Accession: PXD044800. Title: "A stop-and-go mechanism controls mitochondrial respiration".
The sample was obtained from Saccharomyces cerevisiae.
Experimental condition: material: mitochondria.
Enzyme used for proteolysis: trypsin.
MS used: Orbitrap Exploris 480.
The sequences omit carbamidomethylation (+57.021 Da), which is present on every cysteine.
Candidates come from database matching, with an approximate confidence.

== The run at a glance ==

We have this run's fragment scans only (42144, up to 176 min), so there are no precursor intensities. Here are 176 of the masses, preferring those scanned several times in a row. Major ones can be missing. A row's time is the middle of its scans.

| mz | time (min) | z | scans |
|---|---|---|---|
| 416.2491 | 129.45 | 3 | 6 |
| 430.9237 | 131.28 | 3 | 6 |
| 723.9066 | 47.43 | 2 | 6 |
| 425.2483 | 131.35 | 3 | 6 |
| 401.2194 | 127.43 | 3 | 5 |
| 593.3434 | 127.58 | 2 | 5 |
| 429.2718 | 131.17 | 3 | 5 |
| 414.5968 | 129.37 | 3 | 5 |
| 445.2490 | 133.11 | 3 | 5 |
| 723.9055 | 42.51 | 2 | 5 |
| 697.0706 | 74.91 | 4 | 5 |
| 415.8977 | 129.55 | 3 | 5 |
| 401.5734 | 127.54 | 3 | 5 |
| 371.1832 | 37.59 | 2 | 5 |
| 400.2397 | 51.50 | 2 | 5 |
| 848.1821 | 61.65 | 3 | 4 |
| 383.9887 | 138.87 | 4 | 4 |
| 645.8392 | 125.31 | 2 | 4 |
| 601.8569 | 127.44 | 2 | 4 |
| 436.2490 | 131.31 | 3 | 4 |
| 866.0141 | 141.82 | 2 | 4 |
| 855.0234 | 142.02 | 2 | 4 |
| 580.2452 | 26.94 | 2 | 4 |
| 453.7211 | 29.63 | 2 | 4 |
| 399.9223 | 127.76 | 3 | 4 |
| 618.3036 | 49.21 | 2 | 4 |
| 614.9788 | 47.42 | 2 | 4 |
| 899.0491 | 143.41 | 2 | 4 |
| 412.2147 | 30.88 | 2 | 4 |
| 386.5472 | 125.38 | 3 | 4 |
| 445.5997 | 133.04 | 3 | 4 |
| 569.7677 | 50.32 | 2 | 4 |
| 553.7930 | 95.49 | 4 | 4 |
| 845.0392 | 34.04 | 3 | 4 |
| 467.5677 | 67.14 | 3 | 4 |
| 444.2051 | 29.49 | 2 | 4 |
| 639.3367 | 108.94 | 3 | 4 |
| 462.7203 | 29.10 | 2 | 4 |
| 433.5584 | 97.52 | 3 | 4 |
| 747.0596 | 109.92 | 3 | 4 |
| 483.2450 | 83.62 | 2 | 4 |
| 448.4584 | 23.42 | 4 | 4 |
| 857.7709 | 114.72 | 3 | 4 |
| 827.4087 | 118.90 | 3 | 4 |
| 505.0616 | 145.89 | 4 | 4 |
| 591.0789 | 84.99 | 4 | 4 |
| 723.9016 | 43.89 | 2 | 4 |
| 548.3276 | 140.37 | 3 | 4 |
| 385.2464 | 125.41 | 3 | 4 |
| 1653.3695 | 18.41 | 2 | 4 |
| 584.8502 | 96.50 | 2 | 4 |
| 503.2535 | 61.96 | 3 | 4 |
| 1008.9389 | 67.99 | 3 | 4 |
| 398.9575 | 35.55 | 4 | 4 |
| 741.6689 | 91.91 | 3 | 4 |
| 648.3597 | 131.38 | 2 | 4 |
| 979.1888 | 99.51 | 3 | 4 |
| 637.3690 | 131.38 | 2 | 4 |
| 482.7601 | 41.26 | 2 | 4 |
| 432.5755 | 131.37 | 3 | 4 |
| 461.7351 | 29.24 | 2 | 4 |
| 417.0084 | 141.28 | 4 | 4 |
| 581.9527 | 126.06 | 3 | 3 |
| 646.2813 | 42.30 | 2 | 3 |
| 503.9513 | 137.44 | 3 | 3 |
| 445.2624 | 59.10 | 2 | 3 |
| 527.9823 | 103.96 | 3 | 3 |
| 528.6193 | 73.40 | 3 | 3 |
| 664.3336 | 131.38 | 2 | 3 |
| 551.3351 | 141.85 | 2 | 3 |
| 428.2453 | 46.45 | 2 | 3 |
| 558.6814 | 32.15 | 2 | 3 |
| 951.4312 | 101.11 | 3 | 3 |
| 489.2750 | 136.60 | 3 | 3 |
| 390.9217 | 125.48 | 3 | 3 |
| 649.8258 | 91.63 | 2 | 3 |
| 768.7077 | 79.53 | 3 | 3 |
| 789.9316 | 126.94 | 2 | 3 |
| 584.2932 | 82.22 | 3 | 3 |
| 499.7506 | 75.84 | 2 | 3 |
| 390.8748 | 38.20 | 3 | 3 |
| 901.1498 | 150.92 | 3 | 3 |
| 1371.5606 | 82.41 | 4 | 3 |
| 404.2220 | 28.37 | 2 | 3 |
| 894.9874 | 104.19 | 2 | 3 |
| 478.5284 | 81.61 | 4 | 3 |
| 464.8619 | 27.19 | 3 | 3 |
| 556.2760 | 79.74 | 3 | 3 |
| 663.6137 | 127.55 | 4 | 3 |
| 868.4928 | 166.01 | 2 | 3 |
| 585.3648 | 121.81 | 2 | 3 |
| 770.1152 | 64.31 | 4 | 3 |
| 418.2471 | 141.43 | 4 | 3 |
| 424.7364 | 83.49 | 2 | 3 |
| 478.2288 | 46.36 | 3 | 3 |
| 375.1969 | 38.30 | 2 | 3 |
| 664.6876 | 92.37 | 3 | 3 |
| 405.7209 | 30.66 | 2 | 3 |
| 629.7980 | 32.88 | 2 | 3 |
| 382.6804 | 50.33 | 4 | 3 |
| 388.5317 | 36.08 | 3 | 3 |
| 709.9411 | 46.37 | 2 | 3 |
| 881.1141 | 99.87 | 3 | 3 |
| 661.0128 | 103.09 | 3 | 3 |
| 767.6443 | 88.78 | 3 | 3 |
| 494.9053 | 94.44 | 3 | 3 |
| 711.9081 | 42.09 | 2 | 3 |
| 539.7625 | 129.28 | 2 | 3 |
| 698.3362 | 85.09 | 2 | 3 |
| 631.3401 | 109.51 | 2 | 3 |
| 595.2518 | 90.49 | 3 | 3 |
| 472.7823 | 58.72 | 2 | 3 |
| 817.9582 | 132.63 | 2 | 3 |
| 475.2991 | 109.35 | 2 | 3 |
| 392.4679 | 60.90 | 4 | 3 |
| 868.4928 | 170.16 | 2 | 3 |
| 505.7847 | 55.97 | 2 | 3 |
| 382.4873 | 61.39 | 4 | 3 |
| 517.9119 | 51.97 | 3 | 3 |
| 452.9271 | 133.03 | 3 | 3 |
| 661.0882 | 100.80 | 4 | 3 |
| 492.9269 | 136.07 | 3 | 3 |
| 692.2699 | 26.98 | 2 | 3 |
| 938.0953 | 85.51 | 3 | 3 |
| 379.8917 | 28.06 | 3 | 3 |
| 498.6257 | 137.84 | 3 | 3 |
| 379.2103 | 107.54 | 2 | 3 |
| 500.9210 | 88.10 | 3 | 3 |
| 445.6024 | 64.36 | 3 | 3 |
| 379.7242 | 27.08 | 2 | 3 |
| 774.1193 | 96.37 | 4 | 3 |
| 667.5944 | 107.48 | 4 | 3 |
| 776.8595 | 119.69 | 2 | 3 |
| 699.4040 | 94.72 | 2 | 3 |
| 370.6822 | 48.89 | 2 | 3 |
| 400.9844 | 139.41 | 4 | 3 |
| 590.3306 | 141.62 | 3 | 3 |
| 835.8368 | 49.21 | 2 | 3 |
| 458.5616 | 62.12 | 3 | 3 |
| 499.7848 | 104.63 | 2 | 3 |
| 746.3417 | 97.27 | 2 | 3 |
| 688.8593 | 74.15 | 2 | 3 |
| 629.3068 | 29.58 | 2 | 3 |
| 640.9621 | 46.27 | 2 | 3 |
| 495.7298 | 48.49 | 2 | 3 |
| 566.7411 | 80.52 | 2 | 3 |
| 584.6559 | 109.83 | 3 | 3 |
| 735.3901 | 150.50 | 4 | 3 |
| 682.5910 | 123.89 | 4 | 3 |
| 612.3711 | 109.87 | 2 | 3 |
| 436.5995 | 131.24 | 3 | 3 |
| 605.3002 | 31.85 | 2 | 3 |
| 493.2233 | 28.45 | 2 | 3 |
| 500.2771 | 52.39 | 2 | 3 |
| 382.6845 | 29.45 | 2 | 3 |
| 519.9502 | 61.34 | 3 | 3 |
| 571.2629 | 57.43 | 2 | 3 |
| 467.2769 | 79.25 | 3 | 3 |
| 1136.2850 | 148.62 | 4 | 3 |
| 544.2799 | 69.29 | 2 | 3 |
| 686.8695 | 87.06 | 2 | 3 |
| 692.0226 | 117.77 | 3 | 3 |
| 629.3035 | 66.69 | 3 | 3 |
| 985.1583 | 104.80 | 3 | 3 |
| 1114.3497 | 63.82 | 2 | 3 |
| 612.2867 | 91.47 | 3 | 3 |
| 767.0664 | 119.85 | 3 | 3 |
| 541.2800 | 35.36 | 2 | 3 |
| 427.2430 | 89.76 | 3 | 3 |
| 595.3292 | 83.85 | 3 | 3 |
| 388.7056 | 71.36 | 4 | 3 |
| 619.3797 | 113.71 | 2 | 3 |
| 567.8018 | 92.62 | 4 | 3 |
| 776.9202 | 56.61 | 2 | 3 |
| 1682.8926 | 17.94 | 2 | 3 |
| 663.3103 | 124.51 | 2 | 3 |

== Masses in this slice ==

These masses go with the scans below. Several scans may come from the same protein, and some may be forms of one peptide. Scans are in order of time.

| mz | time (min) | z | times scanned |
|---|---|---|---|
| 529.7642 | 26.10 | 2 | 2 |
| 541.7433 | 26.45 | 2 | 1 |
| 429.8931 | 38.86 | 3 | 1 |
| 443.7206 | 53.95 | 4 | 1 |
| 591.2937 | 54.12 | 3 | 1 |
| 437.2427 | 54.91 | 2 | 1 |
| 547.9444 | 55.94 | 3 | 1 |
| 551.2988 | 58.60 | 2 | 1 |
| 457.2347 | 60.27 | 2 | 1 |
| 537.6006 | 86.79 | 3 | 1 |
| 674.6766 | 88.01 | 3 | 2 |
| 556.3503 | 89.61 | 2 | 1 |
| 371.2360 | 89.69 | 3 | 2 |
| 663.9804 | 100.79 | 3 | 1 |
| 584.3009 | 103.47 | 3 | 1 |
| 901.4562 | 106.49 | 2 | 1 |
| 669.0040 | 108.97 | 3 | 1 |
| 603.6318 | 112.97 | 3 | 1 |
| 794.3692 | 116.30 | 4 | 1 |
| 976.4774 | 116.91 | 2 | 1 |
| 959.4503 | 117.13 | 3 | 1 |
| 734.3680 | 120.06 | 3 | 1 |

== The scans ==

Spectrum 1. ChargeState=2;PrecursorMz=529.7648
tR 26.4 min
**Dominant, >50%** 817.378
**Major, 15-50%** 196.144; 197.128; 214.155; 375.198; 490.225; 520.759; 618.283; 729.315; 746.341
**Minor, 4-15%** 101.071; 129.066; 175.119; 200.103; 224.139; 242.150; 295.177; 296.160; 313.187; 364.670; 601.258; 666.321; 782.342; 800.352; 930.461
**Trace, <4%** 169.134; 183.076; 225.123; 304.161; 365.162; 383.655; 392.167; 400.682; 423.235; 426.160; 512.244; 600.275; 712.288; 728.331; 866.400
Assignments: 175.119 is y(1) +R | 304.161 is y(2) +E | 375.198 is y(3) +A | 490.225 is y(4) +D | 618.283 is y(5) +Q | 746.341 is y(6) +Q | 817.378 is y(7) +A | 930.461 is y(8) +I | 242.150 is b(2) +QI | 313.187 is b(3) +A | 600.275 is y(5)-H2O | 601.258 is y(5)-NH3 | 728.331 is y(6)-H2O | 729.315 is y(6)-NH3 | 364.670 is y(6)-H2O^2 | 365.162 is y(6)-NH3^2 | 800.352 is y(7)-NH3 | 400.682 is y(7)-NH3^2 | 224.139 is b(2)-H2O | 225.123 is b(2)-NH3 | 295.177 is b(3)-H2O | 296.160 is b(3)-NH3 | 423.235 is b(4)-H2O | 666.321 is b(6)-H2O | 866.400 is b(8)-H2O | 101.071 is a(1) | 214.155 is a(2) | 520.759 is parent-H2O^2 | 200.103 is internal-AQ
Assignment: QIAQQDAER (high)
Protein: Prohibitin-1 (PHB1, P40961)

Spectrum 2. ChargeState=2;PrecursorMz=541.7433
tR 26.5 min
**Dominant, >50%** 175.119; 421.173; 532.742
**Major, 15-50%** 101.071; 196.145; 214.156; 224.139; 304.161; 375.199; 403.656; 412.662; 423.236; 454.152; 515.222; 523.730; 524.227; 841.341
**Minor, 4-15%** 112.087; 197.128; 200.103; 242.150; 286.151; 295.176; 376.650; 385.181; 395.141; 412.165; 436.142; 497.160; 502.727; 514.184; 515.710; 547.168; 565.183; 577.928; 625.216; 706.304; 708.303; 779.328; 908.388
Against scan 1, this peptide measures about 23.96 Da heavier. The peaks in common include that scan's b(2), y(1), y(2) and y(3). Shifted by that mass: scan 1's y(4) to 514.184, y(7) to 841.341.
Assignments: 175.119 is y(1) +R | 304.161 is y(2) +E | 375.199 is y(3) +A | 514.184 is y(4) +D(+23.96) | 841.341 is y(7) +AQQ | 421.173 is y(7)^2 | 242.150 is b(2) +QI | 779.328 is b(7) | 286.151 is y(2)-H2O | 497.160 is y(4)-NH3 | 625.216 is y(5)-NH3 | 376.650 is y(6)-H2O^2 | 412.165 is y(7)-H2O^2 | 412.662 is y(7)-NH3^2 | 224.139 is b(2)-H2O | 295.176 is b(3)-H2O | 423.236 is b(4)-H2O | 101.071 is a(1) | 214.156 is a(2) | 532.742 is parent-H2O^2 | 200.103 is internal-AQ | 112.087 is imm R-NH3
Assignment: QIAQQDAER + an aluminium ion in place of three protons (+23.958 Da) (site open) (fairly high)
Protein: Prohibitin-1 (PHB1, P40961)

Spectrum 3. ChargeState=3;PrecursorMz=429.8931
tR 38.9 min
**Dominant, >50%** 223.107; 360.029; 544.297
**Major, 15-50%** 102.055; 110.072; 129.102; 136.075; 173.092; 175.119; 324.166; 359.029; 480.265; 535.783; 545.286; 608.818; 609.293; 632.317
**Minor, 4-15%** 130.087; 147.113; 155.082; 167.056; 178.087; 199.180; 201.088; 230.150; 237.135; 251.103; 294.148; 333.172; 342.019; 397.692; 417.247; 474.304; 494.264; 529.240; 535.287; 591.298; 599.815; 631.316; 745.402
Assignments: 175.119 is y(1) +R | 474.304 is y(4) +SVI | 480.265 is y(8)^2 | 544.297 is y(9)^2 +Q | 608.818 is y(10)^2 +E | 201.088 is b(2) +AE | 535.287 is y(9)-H2O^2 | 535.783 is y(9)-NH3^2 | 599.815 is y(10)-H2O^2 | 173.092 is a(2) | 102.055 is imm E
Assignment: AEQERQ(+0.98)ASVIR (fairly high); else AEQ(+0.98)ERQASVIR (very low)
Protein: Prohibitin-1 (PHB1, P40961)

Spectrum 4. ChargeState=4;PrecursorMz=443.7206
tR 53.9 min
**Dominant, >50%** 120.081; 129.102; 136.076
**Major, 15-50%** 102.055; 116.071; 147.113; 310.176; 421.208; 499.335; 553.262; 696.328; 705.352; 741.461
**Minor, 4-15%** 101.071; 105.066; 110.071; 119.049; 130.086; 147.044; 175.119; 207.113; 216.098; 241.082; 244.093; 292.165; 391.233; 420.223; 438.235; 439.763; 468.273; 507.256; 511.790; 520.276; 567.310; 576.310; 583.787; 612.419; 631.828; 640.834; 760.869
Assignments: 175.119 is y(1) +R | 499.335 is y(4) +PVK | 612.419 is y(5) +I | 741.461 is y(6) +E | 439.763 is y(7)^2 +H | 468.273 is y(8)^2 +G | 511.790 is y(9)^2 +S | 576.310 is y(10)^2 +E | 640.834 is y(11)^2 +E | 705.352 is y(12)^2 +E | 567.310 is y(10)-H2O^2 | 631.828 is y(11)-H2O^2 | 760.869 is y(13)-NH3^2 | 207.113 is a(2) | 101.071 is imm Q | 102.055 is imm E | 110.071 is imm H | 120.081 is imm F
Assignment: FSQEEESGHEIPVKR (high)
Protein: Inner membrane assembly complex subunit 17 (INA17, Q02888)

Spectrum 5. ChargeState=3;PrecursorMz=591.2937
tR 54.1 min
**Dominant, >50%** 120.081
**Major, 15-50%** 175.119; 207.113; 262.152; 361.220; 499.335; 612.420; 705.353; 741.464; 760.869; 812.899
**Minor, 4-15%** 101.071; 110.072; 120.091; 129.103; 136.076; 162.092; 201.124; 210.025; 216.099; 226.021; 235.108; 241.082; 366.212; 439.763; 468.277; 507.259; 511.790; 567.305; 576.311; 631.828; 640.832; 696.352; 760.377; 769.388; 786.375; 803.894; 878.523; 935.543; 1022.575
The same neutral mass as scan 4, in a different charge state and at about the same time. Recurring here: that scan's y(5), y(6), y(7)^2, y(8)^2, y(9)^2, y(10)^2, y(11)^2 and y(12)^2.
Assignments: 175.119 is y(1) +R | 499.335 is y(4) +PVK | 612.420 is y(5) +I | 741.464 is y(6) +E | 878.523 is y(7) +H | 439.763 is y(7)^2 | 935.543 is y(8) +G | 468.277 is y(8)^2 | 1022.575 is y(9) +S | 511.790 is y(9)^2 | 576.311 is y(10)^2 +E | 640.832 is y(11)^2 +E | 705.353 is y(12)^2 +E | 769.388 is y(13)^2 +Q | 812.899 is y(14)^2 +S | 235.108 is b(2) +FS | 567.305 is y(10)-H2O^2 | 631.828 is y(11)-H2O^2 | 696.352 is y(12)-H2O^2 | 760.377 is y(13)-H2O^2 | 760.869 is y(13)-NH3^2 | 803.894 is y(14)-H2O^2 | 207.113 is a(2) | 216.099 is internal-SQ | 101.071 is imm Q | 110.072 is imm H | 120.081 is imm F
Assignment: FSQEEESGHEIPVKR (high)
Protein: Inner membrane assembly complex subunit 17 (INA17, Q02888)

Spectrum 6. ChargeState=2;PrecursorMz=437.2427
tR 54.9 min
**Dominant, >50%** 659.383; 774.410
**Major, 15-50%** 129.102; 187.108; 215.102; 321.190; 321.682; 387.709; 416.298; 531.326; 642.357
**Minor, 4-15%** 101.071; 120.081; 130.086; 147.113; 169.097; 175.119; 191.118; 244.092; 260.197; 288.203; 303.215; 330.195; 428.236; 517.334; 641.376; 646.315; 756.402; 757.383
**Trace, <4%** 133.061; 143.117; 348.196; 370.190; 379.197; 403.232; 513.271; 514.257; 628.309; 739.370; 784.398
Assignments: 147.113 is y(1) +K | 303.215 is y(2) +R | 416.298 is y(3) +L | 531.326 is y(4) +D | 244.092 is b(2) +DQ | 129.102 is y(1)-H2O | 130.086 is y(1)-NH3 | 428.236 is parent-H2O^2 | 101.071 is imm Q
Assignment: DQVDLRK (fairly high)
Protein: U4/U6 small nuclear ribonucleoprotein PRP3 (PRP3, Q03338)

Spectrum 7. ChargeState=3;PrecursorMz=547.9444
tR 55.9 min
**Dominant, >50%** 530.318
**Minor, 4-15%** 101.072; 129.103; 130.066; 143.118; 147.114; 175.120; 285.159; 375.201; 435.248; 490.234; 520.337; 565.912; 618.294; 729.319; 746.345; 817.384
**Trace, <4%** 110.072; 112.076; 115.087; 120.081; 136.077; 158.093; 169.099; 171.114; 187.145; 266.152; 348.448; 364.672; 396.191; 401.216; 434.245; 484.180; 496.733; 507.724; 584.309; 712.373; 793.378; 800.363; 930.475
Against scan 1, the neutral mass is about 583.30 Da heavier. Recurring here: scan 1's y(1), y(3), y(4), y(5), y(6), y(7) and y(8).
Assignments: 175.120 is y(1) +R | 375.201 is y(3) +AE | 490.234 is y(4) +D | 618.294 is y(5) +Q | 746.345 is y(6) +Q | 817.384 is y(7) +A | 930.475 is y(8) +I | 171.114 is b(2) +AV | 584.309 is b(5) +EQK(+27.99) | 712.373 is b(6) +Q | 158.093 is y(1)-NH3 | 729.319 is y(6)-NH3 | 364.672 is y(6)-H2O^2 | 800.363 is y(7)-NH3 | 143.118 is a(2) | 101.072 is imm Q
Assignment: AVEQK(+27.99)QIAQQDAER (medium); else (+27.99)-AVEQKQIAQQDAER (very low)
Protein: Prohibitin-1 (PHB1, P40961)

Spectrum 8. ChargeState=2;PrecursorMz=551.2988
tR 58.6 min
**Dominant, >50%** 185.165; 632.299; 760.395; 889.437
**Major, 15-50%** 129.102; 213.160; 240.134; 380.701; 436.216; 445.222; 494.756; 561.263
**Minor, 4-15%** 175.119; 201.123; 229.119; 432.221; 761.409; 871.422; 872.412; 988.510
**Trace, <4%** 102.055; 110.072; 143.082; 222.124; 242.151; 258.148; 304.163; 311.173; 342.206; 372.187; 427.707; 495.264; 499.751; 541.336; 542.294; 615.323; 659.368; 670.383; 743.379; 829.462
Assignments: 175.119 is y(1) +R | 304.163 is y(2) +E | 432.221 is y(3) +Q | 561.263 is y(4) +E | 632.299 is y(5) +A | 760.395 is y(6) +K | 380.701 is y(6)^2 | 889.437 is y(7) +E | 445.222 is y(7)^2 | 988.510 is y(8) +V | 494.756 is y(8)^2 | 213.160 is b(2) +LV | 342.206 is b(3) +E | 541.336 is b(5) +KA | 670.383 is b(6) +E | 372.187 is y(6)-NH3^2 | 871.422 is y(7)-H2O | 872.412 is y(7)-NH3 | 436.216 is y(7)-H2O^2 | 185.165 is a(2) | 542.294 is parent-H2O^2 | 201.123 is internal-VE-CO | 229.119 is internal-VE | 102.055 is imm E
Assignment: LVEKAEQER (high)
Protein: Prohibitin-1 (PHB1, P40961)

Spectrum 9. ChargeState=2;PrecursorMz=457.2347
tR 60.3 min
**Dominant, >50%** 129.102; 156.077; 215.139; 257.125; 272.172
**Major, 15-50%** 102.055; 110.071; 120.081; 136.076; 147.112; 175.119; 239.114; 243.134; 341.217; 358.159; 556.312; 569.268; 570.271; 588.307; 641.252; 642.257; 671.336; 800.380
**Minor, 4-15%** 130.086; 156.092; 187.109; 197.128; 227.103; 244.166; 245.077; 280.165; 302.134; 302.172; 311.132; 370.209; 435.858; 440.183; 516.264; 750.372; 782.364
Assignments: 156.077 is y(1) +H | 257.125 is y(2) +T | 370.209 is y(3) +I | 556.312 is y(5) +VS | 671.336 is y(6) +D | 800.380 is y(7) +E | 243.134 is b(2) +LE | 358.159 is b(3) +D | 239.114 is y(2)-H2O | 782.364 is y(7)-H2O | 215.139 is a(2) | 187.109 is internal-VS | 245.077 is internal-ED | 302.134 is internal-DVS | 302.172 is internal-SIT | 102.055 is imm E | 110.071 is imm H
Assignment: LEDVSITH (high)
Protein: Prohibitin-1 (PHB1, P40961)

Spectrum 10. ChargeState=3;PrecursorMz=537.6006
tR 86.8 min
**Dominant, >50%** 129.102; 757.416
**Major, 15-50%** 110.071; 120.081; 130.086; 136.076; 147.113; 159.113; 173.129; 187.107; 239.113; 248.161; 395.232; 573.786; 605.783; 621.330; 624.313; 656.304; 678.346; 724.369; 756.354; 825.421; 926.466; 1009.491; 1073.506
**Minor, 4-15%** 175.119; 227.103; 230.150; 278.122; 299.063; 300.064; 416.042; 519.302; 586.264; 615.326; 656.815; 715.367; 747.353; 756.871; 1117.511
Assignments: 147.113 is y(1) +K | 248.161 is y(2) +T | 395.232 is y(3) +F | 621.330 is y(5) +PE | 678.346 is y(6) +G | 825.421 is y(7) +F | 926.466 is y(8) +T | 1073.506 is y(9) +M(+15.99) | 605.783 is y(10)^2 +H | 656.304 is y(11)^2 +T | 756.354 is y(13)^2 +SI | 187.107 is b(2) +VS | 129.102 is y(1)-H2O | 130.086 is y(1)-NH3 | 230.150 is y(2)-H2O | 573.786 is y(10)-CH4SO^2 | 724.369 is y(13)-CH4SO^2 | 747.353 is y(13)-H2O^2 | 159.113 is a(2) | 227.103 is internal-PE | 239.113 is internal-TH | 110.071 is imm H | 120.081 is imm F
Assignment: VSITHM(+15.99)TFGPEFTK (high)
Protein: Prohibitin-1 (PHB1, P40961)

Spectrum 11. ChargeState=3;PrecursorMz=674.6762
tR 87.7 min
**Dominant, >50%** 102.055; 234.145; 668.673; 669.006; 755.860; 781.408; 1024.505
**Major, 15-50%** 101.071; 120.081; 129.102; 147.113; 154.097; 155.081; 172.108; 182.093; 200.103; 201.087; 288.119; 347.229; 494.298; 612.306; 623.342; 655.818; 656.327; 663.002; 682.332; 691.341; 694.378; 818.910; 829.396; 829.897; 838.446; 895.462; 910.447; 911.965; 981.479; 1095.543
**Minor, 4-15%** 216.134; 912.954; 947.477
Assignments: 147.113 is y(1) +K | 234.145 is y(2) +S | 347.229 is y(3) +I | 494.298 is y(4) +F | 623.342 is y(5) +E | 694.378 is y(6) +A | 781.408 is y(7) +S | 910.447 is y(8) +E | 981.479 is y(9) +A | 818.910 is y(15)^2 | 911.965 is y(17)^2 +SV | 947.477 is y(18)^2 +A | 200.103 is b(2) +QA | 129.102 is y(1)-H2O | 216.134 is y(2)-H2O | 182.093 is b(2)-H2O | 838.446 is b(8)-NH3 | 895.462 is b(9)-NH3 | 1024.505 is b(10)-NH3 | 1095.543 is b(11)-NH3 | 612.306 is b(12)-H2O^2 | 655.818 is b(13)-H2O^2 | 691.341 is b(14)-H2O^2 | 755.860 is b(15)-H2O^2 | 829.396 is b(16)-H2O^2 | 829.897 is b(16)-NH3^2 | 101.071 is a(1) | 172.108 is a(2) | 668.673 is parent-H2O^3 | 669.006 is parent-NH3^3 | 201.087 is internal-AE | 288.119 is internal-AES | 102.055 is imm E | 120.081 is imm F
Assignment: QASVIRAEGEAESAEFISK (high)
Protein: Prohibitin-1 (PHB1, P40961)

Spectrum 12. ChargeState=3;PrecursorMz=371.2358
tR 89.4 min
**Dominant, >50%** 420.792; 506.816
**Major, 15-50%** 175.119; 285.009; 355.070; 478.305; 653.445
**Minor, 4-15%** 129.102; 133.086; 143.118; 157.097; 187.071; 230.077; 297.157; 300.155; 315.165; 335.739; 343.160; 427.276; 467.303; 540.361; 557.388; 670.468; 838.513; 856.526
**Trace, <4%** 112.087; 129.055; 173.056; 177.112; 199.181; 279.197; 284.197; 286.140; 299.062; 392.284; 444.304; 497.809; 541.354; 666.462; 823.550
Assignments: 175.119 is y(1) +R | 444.304 is y(3) +IR | 557.388 is y(4) +L | 279.197 is y(4)^2 | 670.468 is y(5) +L | 335.739 is y(5)^2 | 392.284 is y(6)^2 +L | 420.792 is y(7)^2 +G | 478.305 is y(8)^2 +D | 506.816 is y(9)^2 +G | 157.097 is b(2) +VG | 427.276 is y(3)-NH3 | 540.361 is y(4)-NH3 | 653.445 is y(5)-NH3 | 823.550 is y(7)-NH3 | 497.809 is y(9)-H2O^2 | 129.102 is a(2) | 173.056 is internal-GD | 230.077 is internal-GDG | 284.197 is internal-GLL | 286.140 is internal-DGL | 343.160 is internal-GDGL | 112.087 is imm R-NH3
Assignment: VGDGLLLIRR (high)
Protein: Prohibitin-1 (PHB1, P40961)

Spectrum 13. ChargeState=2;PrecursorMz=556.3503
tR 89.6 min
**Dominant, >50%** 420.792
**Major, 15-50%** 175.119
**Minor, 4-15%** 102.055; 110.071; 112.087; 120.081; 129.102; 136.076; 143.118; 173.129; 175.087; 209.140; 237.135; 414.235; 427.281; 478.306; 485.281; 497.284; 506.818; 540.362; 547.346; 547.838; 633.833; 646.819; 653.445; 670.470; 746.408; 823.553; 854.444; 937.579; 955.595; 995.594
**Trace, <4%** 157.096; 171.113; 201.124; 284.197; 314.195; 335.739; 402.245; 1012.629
The same neutral mass as scan 12, at another charge and at about the same time. Shared peaks include scan 12's b(2), y(1), y(5), y(5)^2, y(7)^2, y(8)^2 and y(9)^2.
Assignments: 175.119 is y(1) +R | 670.470 is y(5) | 335.739 is y(5)^2 | 420.792 is y(7)^2 +GL | 955.595 is y(8) +D | 478.306 is y(8)^2 | 1012.629 is y(9) +G | 506.818 is y(9)^2 | 157.096 is b(2) +VG | 937.579 is b(9) | 314.195 is y(2)-NH3 | 427.281 is y(3)-NH3 | 540.362 is y(4)-NH3 | 653.445 is y(5)-NH3 | 823.553 is y(7)-NH3 | 995.594 is y(9)-NH3 | 129.102 is a(2) | 547.346 is parent-H2O^2 | 547.838 is parent-NH3^2 | 143.118 is internal-GL-CO | 171.113 is internal-GL | 284.197 is internal-GLL | 112.087 is imm R-NH3
Assignment: VGDGLLLIRR (high)
Protein: Prohibitin-1 (PHB1, P40961)

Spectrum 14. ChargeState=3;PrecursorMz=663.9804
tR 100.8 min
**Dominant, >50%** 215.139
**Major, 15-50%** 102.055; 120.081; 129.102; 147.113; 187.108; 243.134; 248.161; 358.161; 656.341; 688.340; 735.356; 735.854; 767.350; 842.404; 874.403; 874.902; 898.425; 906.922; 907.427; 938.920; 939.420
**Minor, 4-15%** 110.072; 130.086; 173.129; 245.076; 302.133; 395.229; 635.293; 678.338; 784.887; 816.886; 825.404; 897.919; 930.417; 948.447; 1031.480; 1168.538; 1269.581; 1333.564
Assignments: no assignments
Assignment: not identified

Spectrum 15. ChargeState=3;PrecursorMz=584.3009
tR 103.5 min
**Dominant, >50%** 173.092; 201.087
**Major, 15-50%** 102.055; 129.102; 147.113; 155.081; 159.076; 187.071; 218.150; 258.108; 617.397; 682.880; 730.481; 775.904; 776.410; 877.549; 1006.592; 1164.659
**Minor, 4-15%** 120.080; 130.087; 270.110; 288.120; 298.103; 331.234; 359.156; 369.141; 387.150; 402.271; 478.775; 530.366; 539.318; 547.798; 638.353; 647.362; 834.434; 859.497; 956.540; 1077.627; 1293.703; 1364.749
Assignments: 147.113 is y(1) +K | 218.150 is y(2) +A | 331.234 is y(3) +L | 402.271 is y(4) +A | 530.366 is y(5) +K | 617.397 is y(6) +S | 730.481 is y(7) +I | 877.549 is y(8) +F | 1006.592 is y(9) +E | 1077.627 is y(10) +A | 539.318 is y(10)^2 | 1164.659 is y(11) +S | 1293.703 is y(12) +E | 647.362 is y(12)^2 | 1364.749 is y(13) +A | 682.880 is y(13)^2 | 775.904 is y(15)^2 +GE | 201.087 is b(2) +AE | 258.108 is b(3) +G | 387.150 is b(4) +E | 129.102 is y(1)-H2O | 130.087 is y(1)-NH3 | 638.353 is y(12)-H2O^2 | 369.141 is b(4)-H2O | 173.092 is a(2) | 359.156 is a(4) | 159.076 is internal-SA | 187.071 is internal-EG | 270.110 is internal-AES-H2O | 288.120 is internal-AES | 102.055 is imm E | 120.080 is imm F | 776.410 is y(15)^2 iso1
Assignment: AEGEAESAEFISKALAK (high)
Protein: Prohibitin-1 (PHB1, P40961)

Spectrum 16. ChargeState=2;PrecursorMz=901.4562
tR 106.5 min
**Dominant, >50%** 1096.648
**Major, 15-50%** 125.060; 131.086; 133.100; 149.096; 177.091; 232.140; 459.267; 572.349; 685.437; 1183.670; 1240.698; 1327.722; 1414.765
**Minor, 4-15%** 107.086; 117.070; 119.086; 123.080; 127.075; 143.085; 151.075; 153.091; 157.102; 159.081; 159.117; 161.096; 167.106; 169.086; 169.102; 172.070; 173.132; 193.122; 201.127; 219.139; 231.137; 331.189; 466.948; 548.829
Assignments: 232.140 is y(2) +GR | 459.267 is y(4) +NI | 572.349 is y(5) +L | 685.437 is y(6) +L | 1096.648 is y(10) | 548.829 is y(10)^2 | 1183.670 is y(11) +S | 1240.698 is y(12) +G | 1327.722 is y(13) +S | 1414.765 is y(14) +S | 172.070 is b(2) +GN
Assignment: GNSESSGSPNSLLLNIGR (high)
Protein: Prohibitin-1 (PHB1, P40961)

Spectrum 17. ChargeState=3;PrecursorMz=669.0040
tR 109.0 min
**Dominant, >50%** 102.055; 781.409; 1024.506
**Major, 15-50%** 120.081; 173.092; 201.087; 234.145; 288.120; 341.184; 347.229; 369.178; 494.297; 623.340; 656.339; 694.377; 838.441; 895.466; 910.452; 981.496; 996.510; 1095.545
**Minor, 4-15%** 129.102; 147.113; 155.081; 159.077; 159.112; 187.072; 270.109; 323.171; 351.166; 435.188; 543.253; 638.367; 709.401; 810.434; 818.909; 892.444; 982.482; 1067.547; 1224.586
Relative to scan 11, the neutral mass is about 17.02 Da lighter. Recurring here: scan 11's y(3), y(4), y(5), y(6), y(7), y(8), y(9) and y(15)^2.
Assignments: 147.113 is y(1) +K | 234.145 is y(2) +S | 347.229 is y(3) +I | 494.297 is y(4) +F | 623.340 is y(5) +E | 694.377 is y(6) +A | 781.409 is y(7) +S | 910.452 is y(8) +E | 981.496 is y(9) +A | 818.909 is y(15)^2 | 270.109 is b(3) +(-17.03)-QAS | 369.178 is b(4) +V | 638.367 is b(6) +IR | 709.401 is b(7) +A | 838.441 is b(8) +E | 895.466 is b(9) +G | 1024.506 is b(10) +E | 1095.545 is b(11) +A | 1224.586 is b(12) +E | 129.102 is y(1)-H2O | 892.444 is y(8)-H2O | 351.166 is b(4)-H2O | 155.081 is a(2) | 341.184 is a(4) | 996.510 is a(10) | 1067.547 is a(11) | 159.077 is internal-AS | 173.092 is internal-AE-CO | 187.072 is internal-EG | 201.087 is internal-AE | 288.120 is internal-AES | 435.188 is internal-SAEF | 102.055 is imm E | 120.081 is imm F
Assignment: (-17.03)-QASVIRAEGEAESAEFISK (fairly high)
Protein: Prohibitin-1 (PHB1, P40961)

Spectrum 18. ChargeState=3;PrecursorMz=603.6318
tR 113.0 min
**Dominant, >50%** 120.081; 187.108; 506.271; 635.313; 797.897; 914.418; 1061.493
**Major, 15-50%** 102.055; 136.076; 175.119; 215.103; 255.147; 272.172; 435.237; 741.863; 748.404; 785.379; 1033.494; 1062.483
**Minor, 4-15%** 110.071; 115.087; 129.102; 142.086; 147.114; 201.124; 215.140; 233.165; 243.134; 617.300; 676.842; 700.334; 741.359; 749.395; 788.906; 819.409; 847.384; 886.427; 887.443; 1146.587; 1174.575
Assignments: 175.119 is y(1) +R | 272.172 is y(2) +P | 435.237 is y(3) +Y | 506.271 is y(4) +A | 635.313 is y(5) +E | 748.404 is y(6) +L | 676.842 is y(11)^2 | 741.359 is y(12)^2 +E | 797.897 is y(13)^2 +L | 215.103 is b(2) +DV | 785.379 is b(7) | 914.418 is b(8) +E | 1061.493 is b(9) +F | 1174.575 is b(10) +L | 255.147 is y(2)-NH3 | 617.300 is y(5)-H2O | 187.108 is a(2) | 886.427 is a(8) | 1033.494 is a(9) | 1146.587 is a(10) | 215.140 is internal-LE-CO | 243.134 is internal-LE | 102.055 is imm E | 120.081 is imm F | 136.076 is imm Y
Assignment: DVLERGDEFLEAYPR (high)
Protein: Tafazzin (TAZ1, Q06510)

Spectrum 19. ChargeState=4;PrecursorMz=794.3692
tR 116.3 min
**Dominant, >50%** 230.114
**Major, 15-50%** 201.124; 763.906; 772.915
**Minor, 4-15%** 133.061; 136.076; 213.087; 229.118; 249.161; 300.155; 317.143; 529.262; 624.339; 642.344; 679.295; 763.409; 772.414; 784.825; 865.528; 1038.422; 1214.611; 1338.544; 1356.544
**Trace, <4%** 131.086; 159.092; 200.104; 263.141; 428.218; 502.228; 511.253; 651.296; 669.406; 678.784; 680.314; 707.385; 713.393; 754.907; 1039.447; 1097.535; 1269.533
Assignments: 133.061 is y(1) +N | 230.114 is y(2) +P | 317.143 is y(3) +S | 229.118 is b(2) +DI | 300.155 is b(3) +A | 428.218 is b(4) +Q | 529.262 is b(5) +T | 642.344 is b(6) +L | 713.393 is b(7) +A | 1214.611 is b(12) | 213.087 is y(2)-NH3 | 784.825 is y(17)-NH3^2 | 511.253 is b(5)-H2O | 624.339 is b(6)-H2O | 1097.535 is b(11)-H2O | 201.124 is a(2) | 200.104 is internal-AQ | 263.141 is internal-VY | 136.076 is imm Y
Assignment: DIAQTLANSSNVVYLPSQHSGGGNSESSGSPN (fairly high)
Protein: Prohibitin-1 (PHB1, P40961)

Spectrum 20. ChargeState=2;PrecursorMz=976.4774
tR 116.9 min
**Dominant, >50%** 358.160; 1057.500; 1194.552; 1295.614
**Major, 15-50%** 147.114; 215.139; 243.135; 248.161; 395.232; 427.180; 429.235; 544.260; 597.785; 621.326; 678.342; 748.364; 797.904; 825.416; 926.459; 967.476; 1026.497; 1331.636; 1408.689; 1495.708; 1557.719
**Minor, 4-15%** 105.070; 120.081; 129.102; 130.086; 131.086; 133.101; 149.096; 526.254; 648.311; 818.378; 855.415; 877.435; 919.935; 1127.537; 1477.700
Relative to scan 9, the neutral mass is about 1038.49 Da heavier. Shared peaks include scan 9's b(2) and b(3). Moved by the same mass: scan 9's y(1) to 1194.552 (y(10) here), y(2) to 1295.614 (y(11) here), y(3) to 1408.689 (y(12) here).
Assignments: 147.114 is y(1) +K | 248.161 is y(2) +T | 395.232 is y(3) +F | 621.326 is y(5) +PE | 678.342 is y(6) +G | 825.416 is y(7) +F | 926.459 is y(8) +T | 1057.500 is y(9) +M | 1194.552 is y(10) +H | 597.785 is y(10)^2 | 1295.614 is y(11) +T | 648.311 is y(11)^2 | 1408.689 is y(12) +I | 1495.708 is y(13) +S | 748.364 is y(13)^2 | 797.904 is y(14)^2 +V | 855.415 is y(15)^2 +D | 919.935 is y(16)^2 +E | 243.135 is b(2) +LE | 358.160 is b(3) +D | 544.260 is b(5) +VS | 1026.497 is b(9) | 1127.537 is b(10) +T | 1331.636 is b(12) +FG | 1557.719 is b(14) +PE | 129.102 is y(1)-H2O | 130.086 is y(1)-NH3 | 1477.700 is y(13)-H2O | 526.254 is b(5)-H2O | 877.435 is b(8)-H2O | 215.139 is a(2) | 967.476 is parent-H2O^2 | 120.081 is imm F
Assignment: LEDVSITHMTFGPEFTK (high)
Protein: Prohibitin-1 (PHB1, P40961)

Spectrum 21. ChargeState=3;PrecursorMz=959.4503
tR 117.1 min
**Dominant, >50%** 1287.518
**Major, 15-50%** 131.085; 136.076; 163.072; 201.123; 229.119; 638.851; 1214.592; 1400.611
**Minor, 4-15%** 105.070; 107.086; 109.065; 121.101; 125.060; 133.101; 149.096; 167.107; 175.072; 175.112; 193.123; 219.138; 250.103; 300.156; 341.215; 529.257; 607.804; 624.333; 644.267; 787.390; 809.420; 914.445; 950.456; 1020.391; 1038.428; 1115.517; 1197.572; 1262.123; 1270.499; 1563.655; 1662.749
Compared with scan 19, this peptide measures about 298.12 Da lighter. Recurring here: scan 19's b(2), b(3), b(5) and b(12).
Assignments: 163.072 is y(2) +SG | 250.103 is y(3) +S | 1287.518 is y(14) | 644.267 is y(14)^2 | 1400.611 is y(15) +L | 1563.655 is y(16) +Y | 1662.749 is y(17) +V | 229.119 is b(2) +DI | 300.156 is b(3) +A | 529.257 is b(5) +QT | 914.445 is b(9) | 1115.517 is b(11) +SN | 1214.592 is b(12) +V | 1270.499 is y(14)-NH3 | 624.333 is b(6)-H2O | 809.420 is b(8)-H2O | 1197.572 is b(12)-NH3 | 201.123 is a(2) | 175.072 is internal-SS | 136.076 is imm Y
Assignment: DIAQTLANSSNVVYLPSQHSGGGNSESSG (fairly high)
Protein: Prohibitin-1 (PHB1, P40961)

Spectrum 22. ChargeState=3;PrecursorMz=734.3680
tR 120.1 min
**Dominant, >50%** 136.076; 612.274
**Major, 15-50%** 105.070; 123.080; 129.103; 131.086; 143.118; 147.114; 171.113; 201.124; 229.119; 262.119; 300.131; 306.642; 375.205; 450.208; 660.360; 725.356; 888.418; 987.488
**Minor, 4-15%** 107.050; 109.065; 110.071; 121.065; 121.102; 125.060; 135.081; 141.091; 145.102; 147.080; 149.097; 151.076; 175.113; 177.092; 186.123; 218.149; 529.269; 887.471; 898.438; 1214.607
Compared with scan 21, the neutral mass is about 675.25 Da lighter. Shared peaks include that scan's b(2), b(5) and b(12). Moved by the same mass, divided by the ion's charge: scan 21's y(14) to 612.274 (y(6) here), y(14)^2 to 306.642 (y(6)^2 here), y(15) to 725.356 (y(7) here), y(16) to 888.418 (y(8) here), y(17) to 987.488 (y(9) here).
Assignments: 300.131 is y(3) +HSG | 612.274 is y(6) +PSQ | 306.642 is y(6)^2 | 725.356 is y(7) +L | 888.418 is y(8) +Y | 987.488 is y(9) +V | 229.119 is b(2) +DI | 529.269 is b(5) +AQT | 1214.607 is b(12) | 201.124 is a(2) | 450.208 is internal-PSQH | 110.071 is imm H | 136.076 is imm Y
Assignment: DIAQTLANSSNVVYLPSQHSG (fairly high)
Protein: Prohibitin-1 (PHB1, P40961)

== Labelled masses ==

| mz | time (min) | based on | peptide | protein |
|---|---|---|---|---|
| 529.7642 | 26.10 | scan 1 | QIAQQDAER | PHB1 |
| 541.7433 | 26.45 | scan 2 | QIAQQDAER with an aluminium ion in place of three protons (+23.958 Da); the site is not settled | PHB1 |
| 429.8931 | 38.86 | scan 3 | AEQERQ(+0.98)ASVIR (site uncertain) | PHB1 |
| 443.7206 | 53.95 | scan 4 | FSQEEESGHEIPVKR | INA17 |
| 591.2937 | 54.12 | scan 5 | FSQEEESGHEIPVKR | INA17 |
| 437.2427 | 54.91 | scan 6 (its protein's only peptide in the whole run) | DQVDLRK | PRP3 (rests on one peptide) |
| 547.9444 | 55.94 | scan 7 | AVEQK(+27.99)QIAQQDAER (site uncertain) | PHB1 |
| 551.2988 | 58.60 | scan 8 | LVEKAEQER | PHB1 |
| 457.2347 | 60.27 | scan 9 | LEDVSITH | PHB1 |
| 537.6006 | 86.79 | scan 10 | VSITHM(+15.99)TFGPEFTK | PHB1 |
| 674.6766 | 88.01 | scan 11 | QASVIRAEGEAESAEFISK | PHB1 |
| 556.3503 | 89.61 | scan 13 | VGDGLLLIRR | PHB1 |
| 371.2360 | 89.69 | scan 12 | VGDGLLLIRR | PHB1 |
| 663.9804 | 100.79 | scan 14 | unlabelled | - |
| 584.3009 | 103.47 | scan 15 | AEGEAESAEFISKALAK | PHB1 |
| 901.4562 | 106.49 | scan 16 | GNSESSGSPNSLLLNIGR | PHB1 |
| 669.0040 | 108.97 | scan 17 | (-17.03)-QASVIRAEGEAESAEFISK | PHB1 |
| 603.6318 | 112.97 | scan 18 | DVLERGDEFLEAYPR | TAZ1 |
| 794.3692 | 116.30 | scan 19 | DIAQTLANSSNVVYLPSQHSGGGNSESSGSPN | PHB1 |
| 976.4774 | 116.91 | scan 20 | LEDVSITHMTFGPEFTK | PHB1 |
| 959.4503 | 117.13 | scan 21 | DIAQTLANSSNVVYLPSQHSGGGNSESSG | PHB1 |
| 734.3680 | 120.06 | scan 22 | DIAQTLANSSNVVYLPSQHSG | PHB1 |

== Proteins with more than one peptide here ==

- Scans 1, 2, 3, 7, 8, 9, 10, 11, 12, 13, 15, 16, 17, 19, 20, 21 and 22: 14 peptides of Prohibitin-1 (PHB1, P40961). These scans cover residues 167-197, 201-242 and 248-287 of its 287 residues.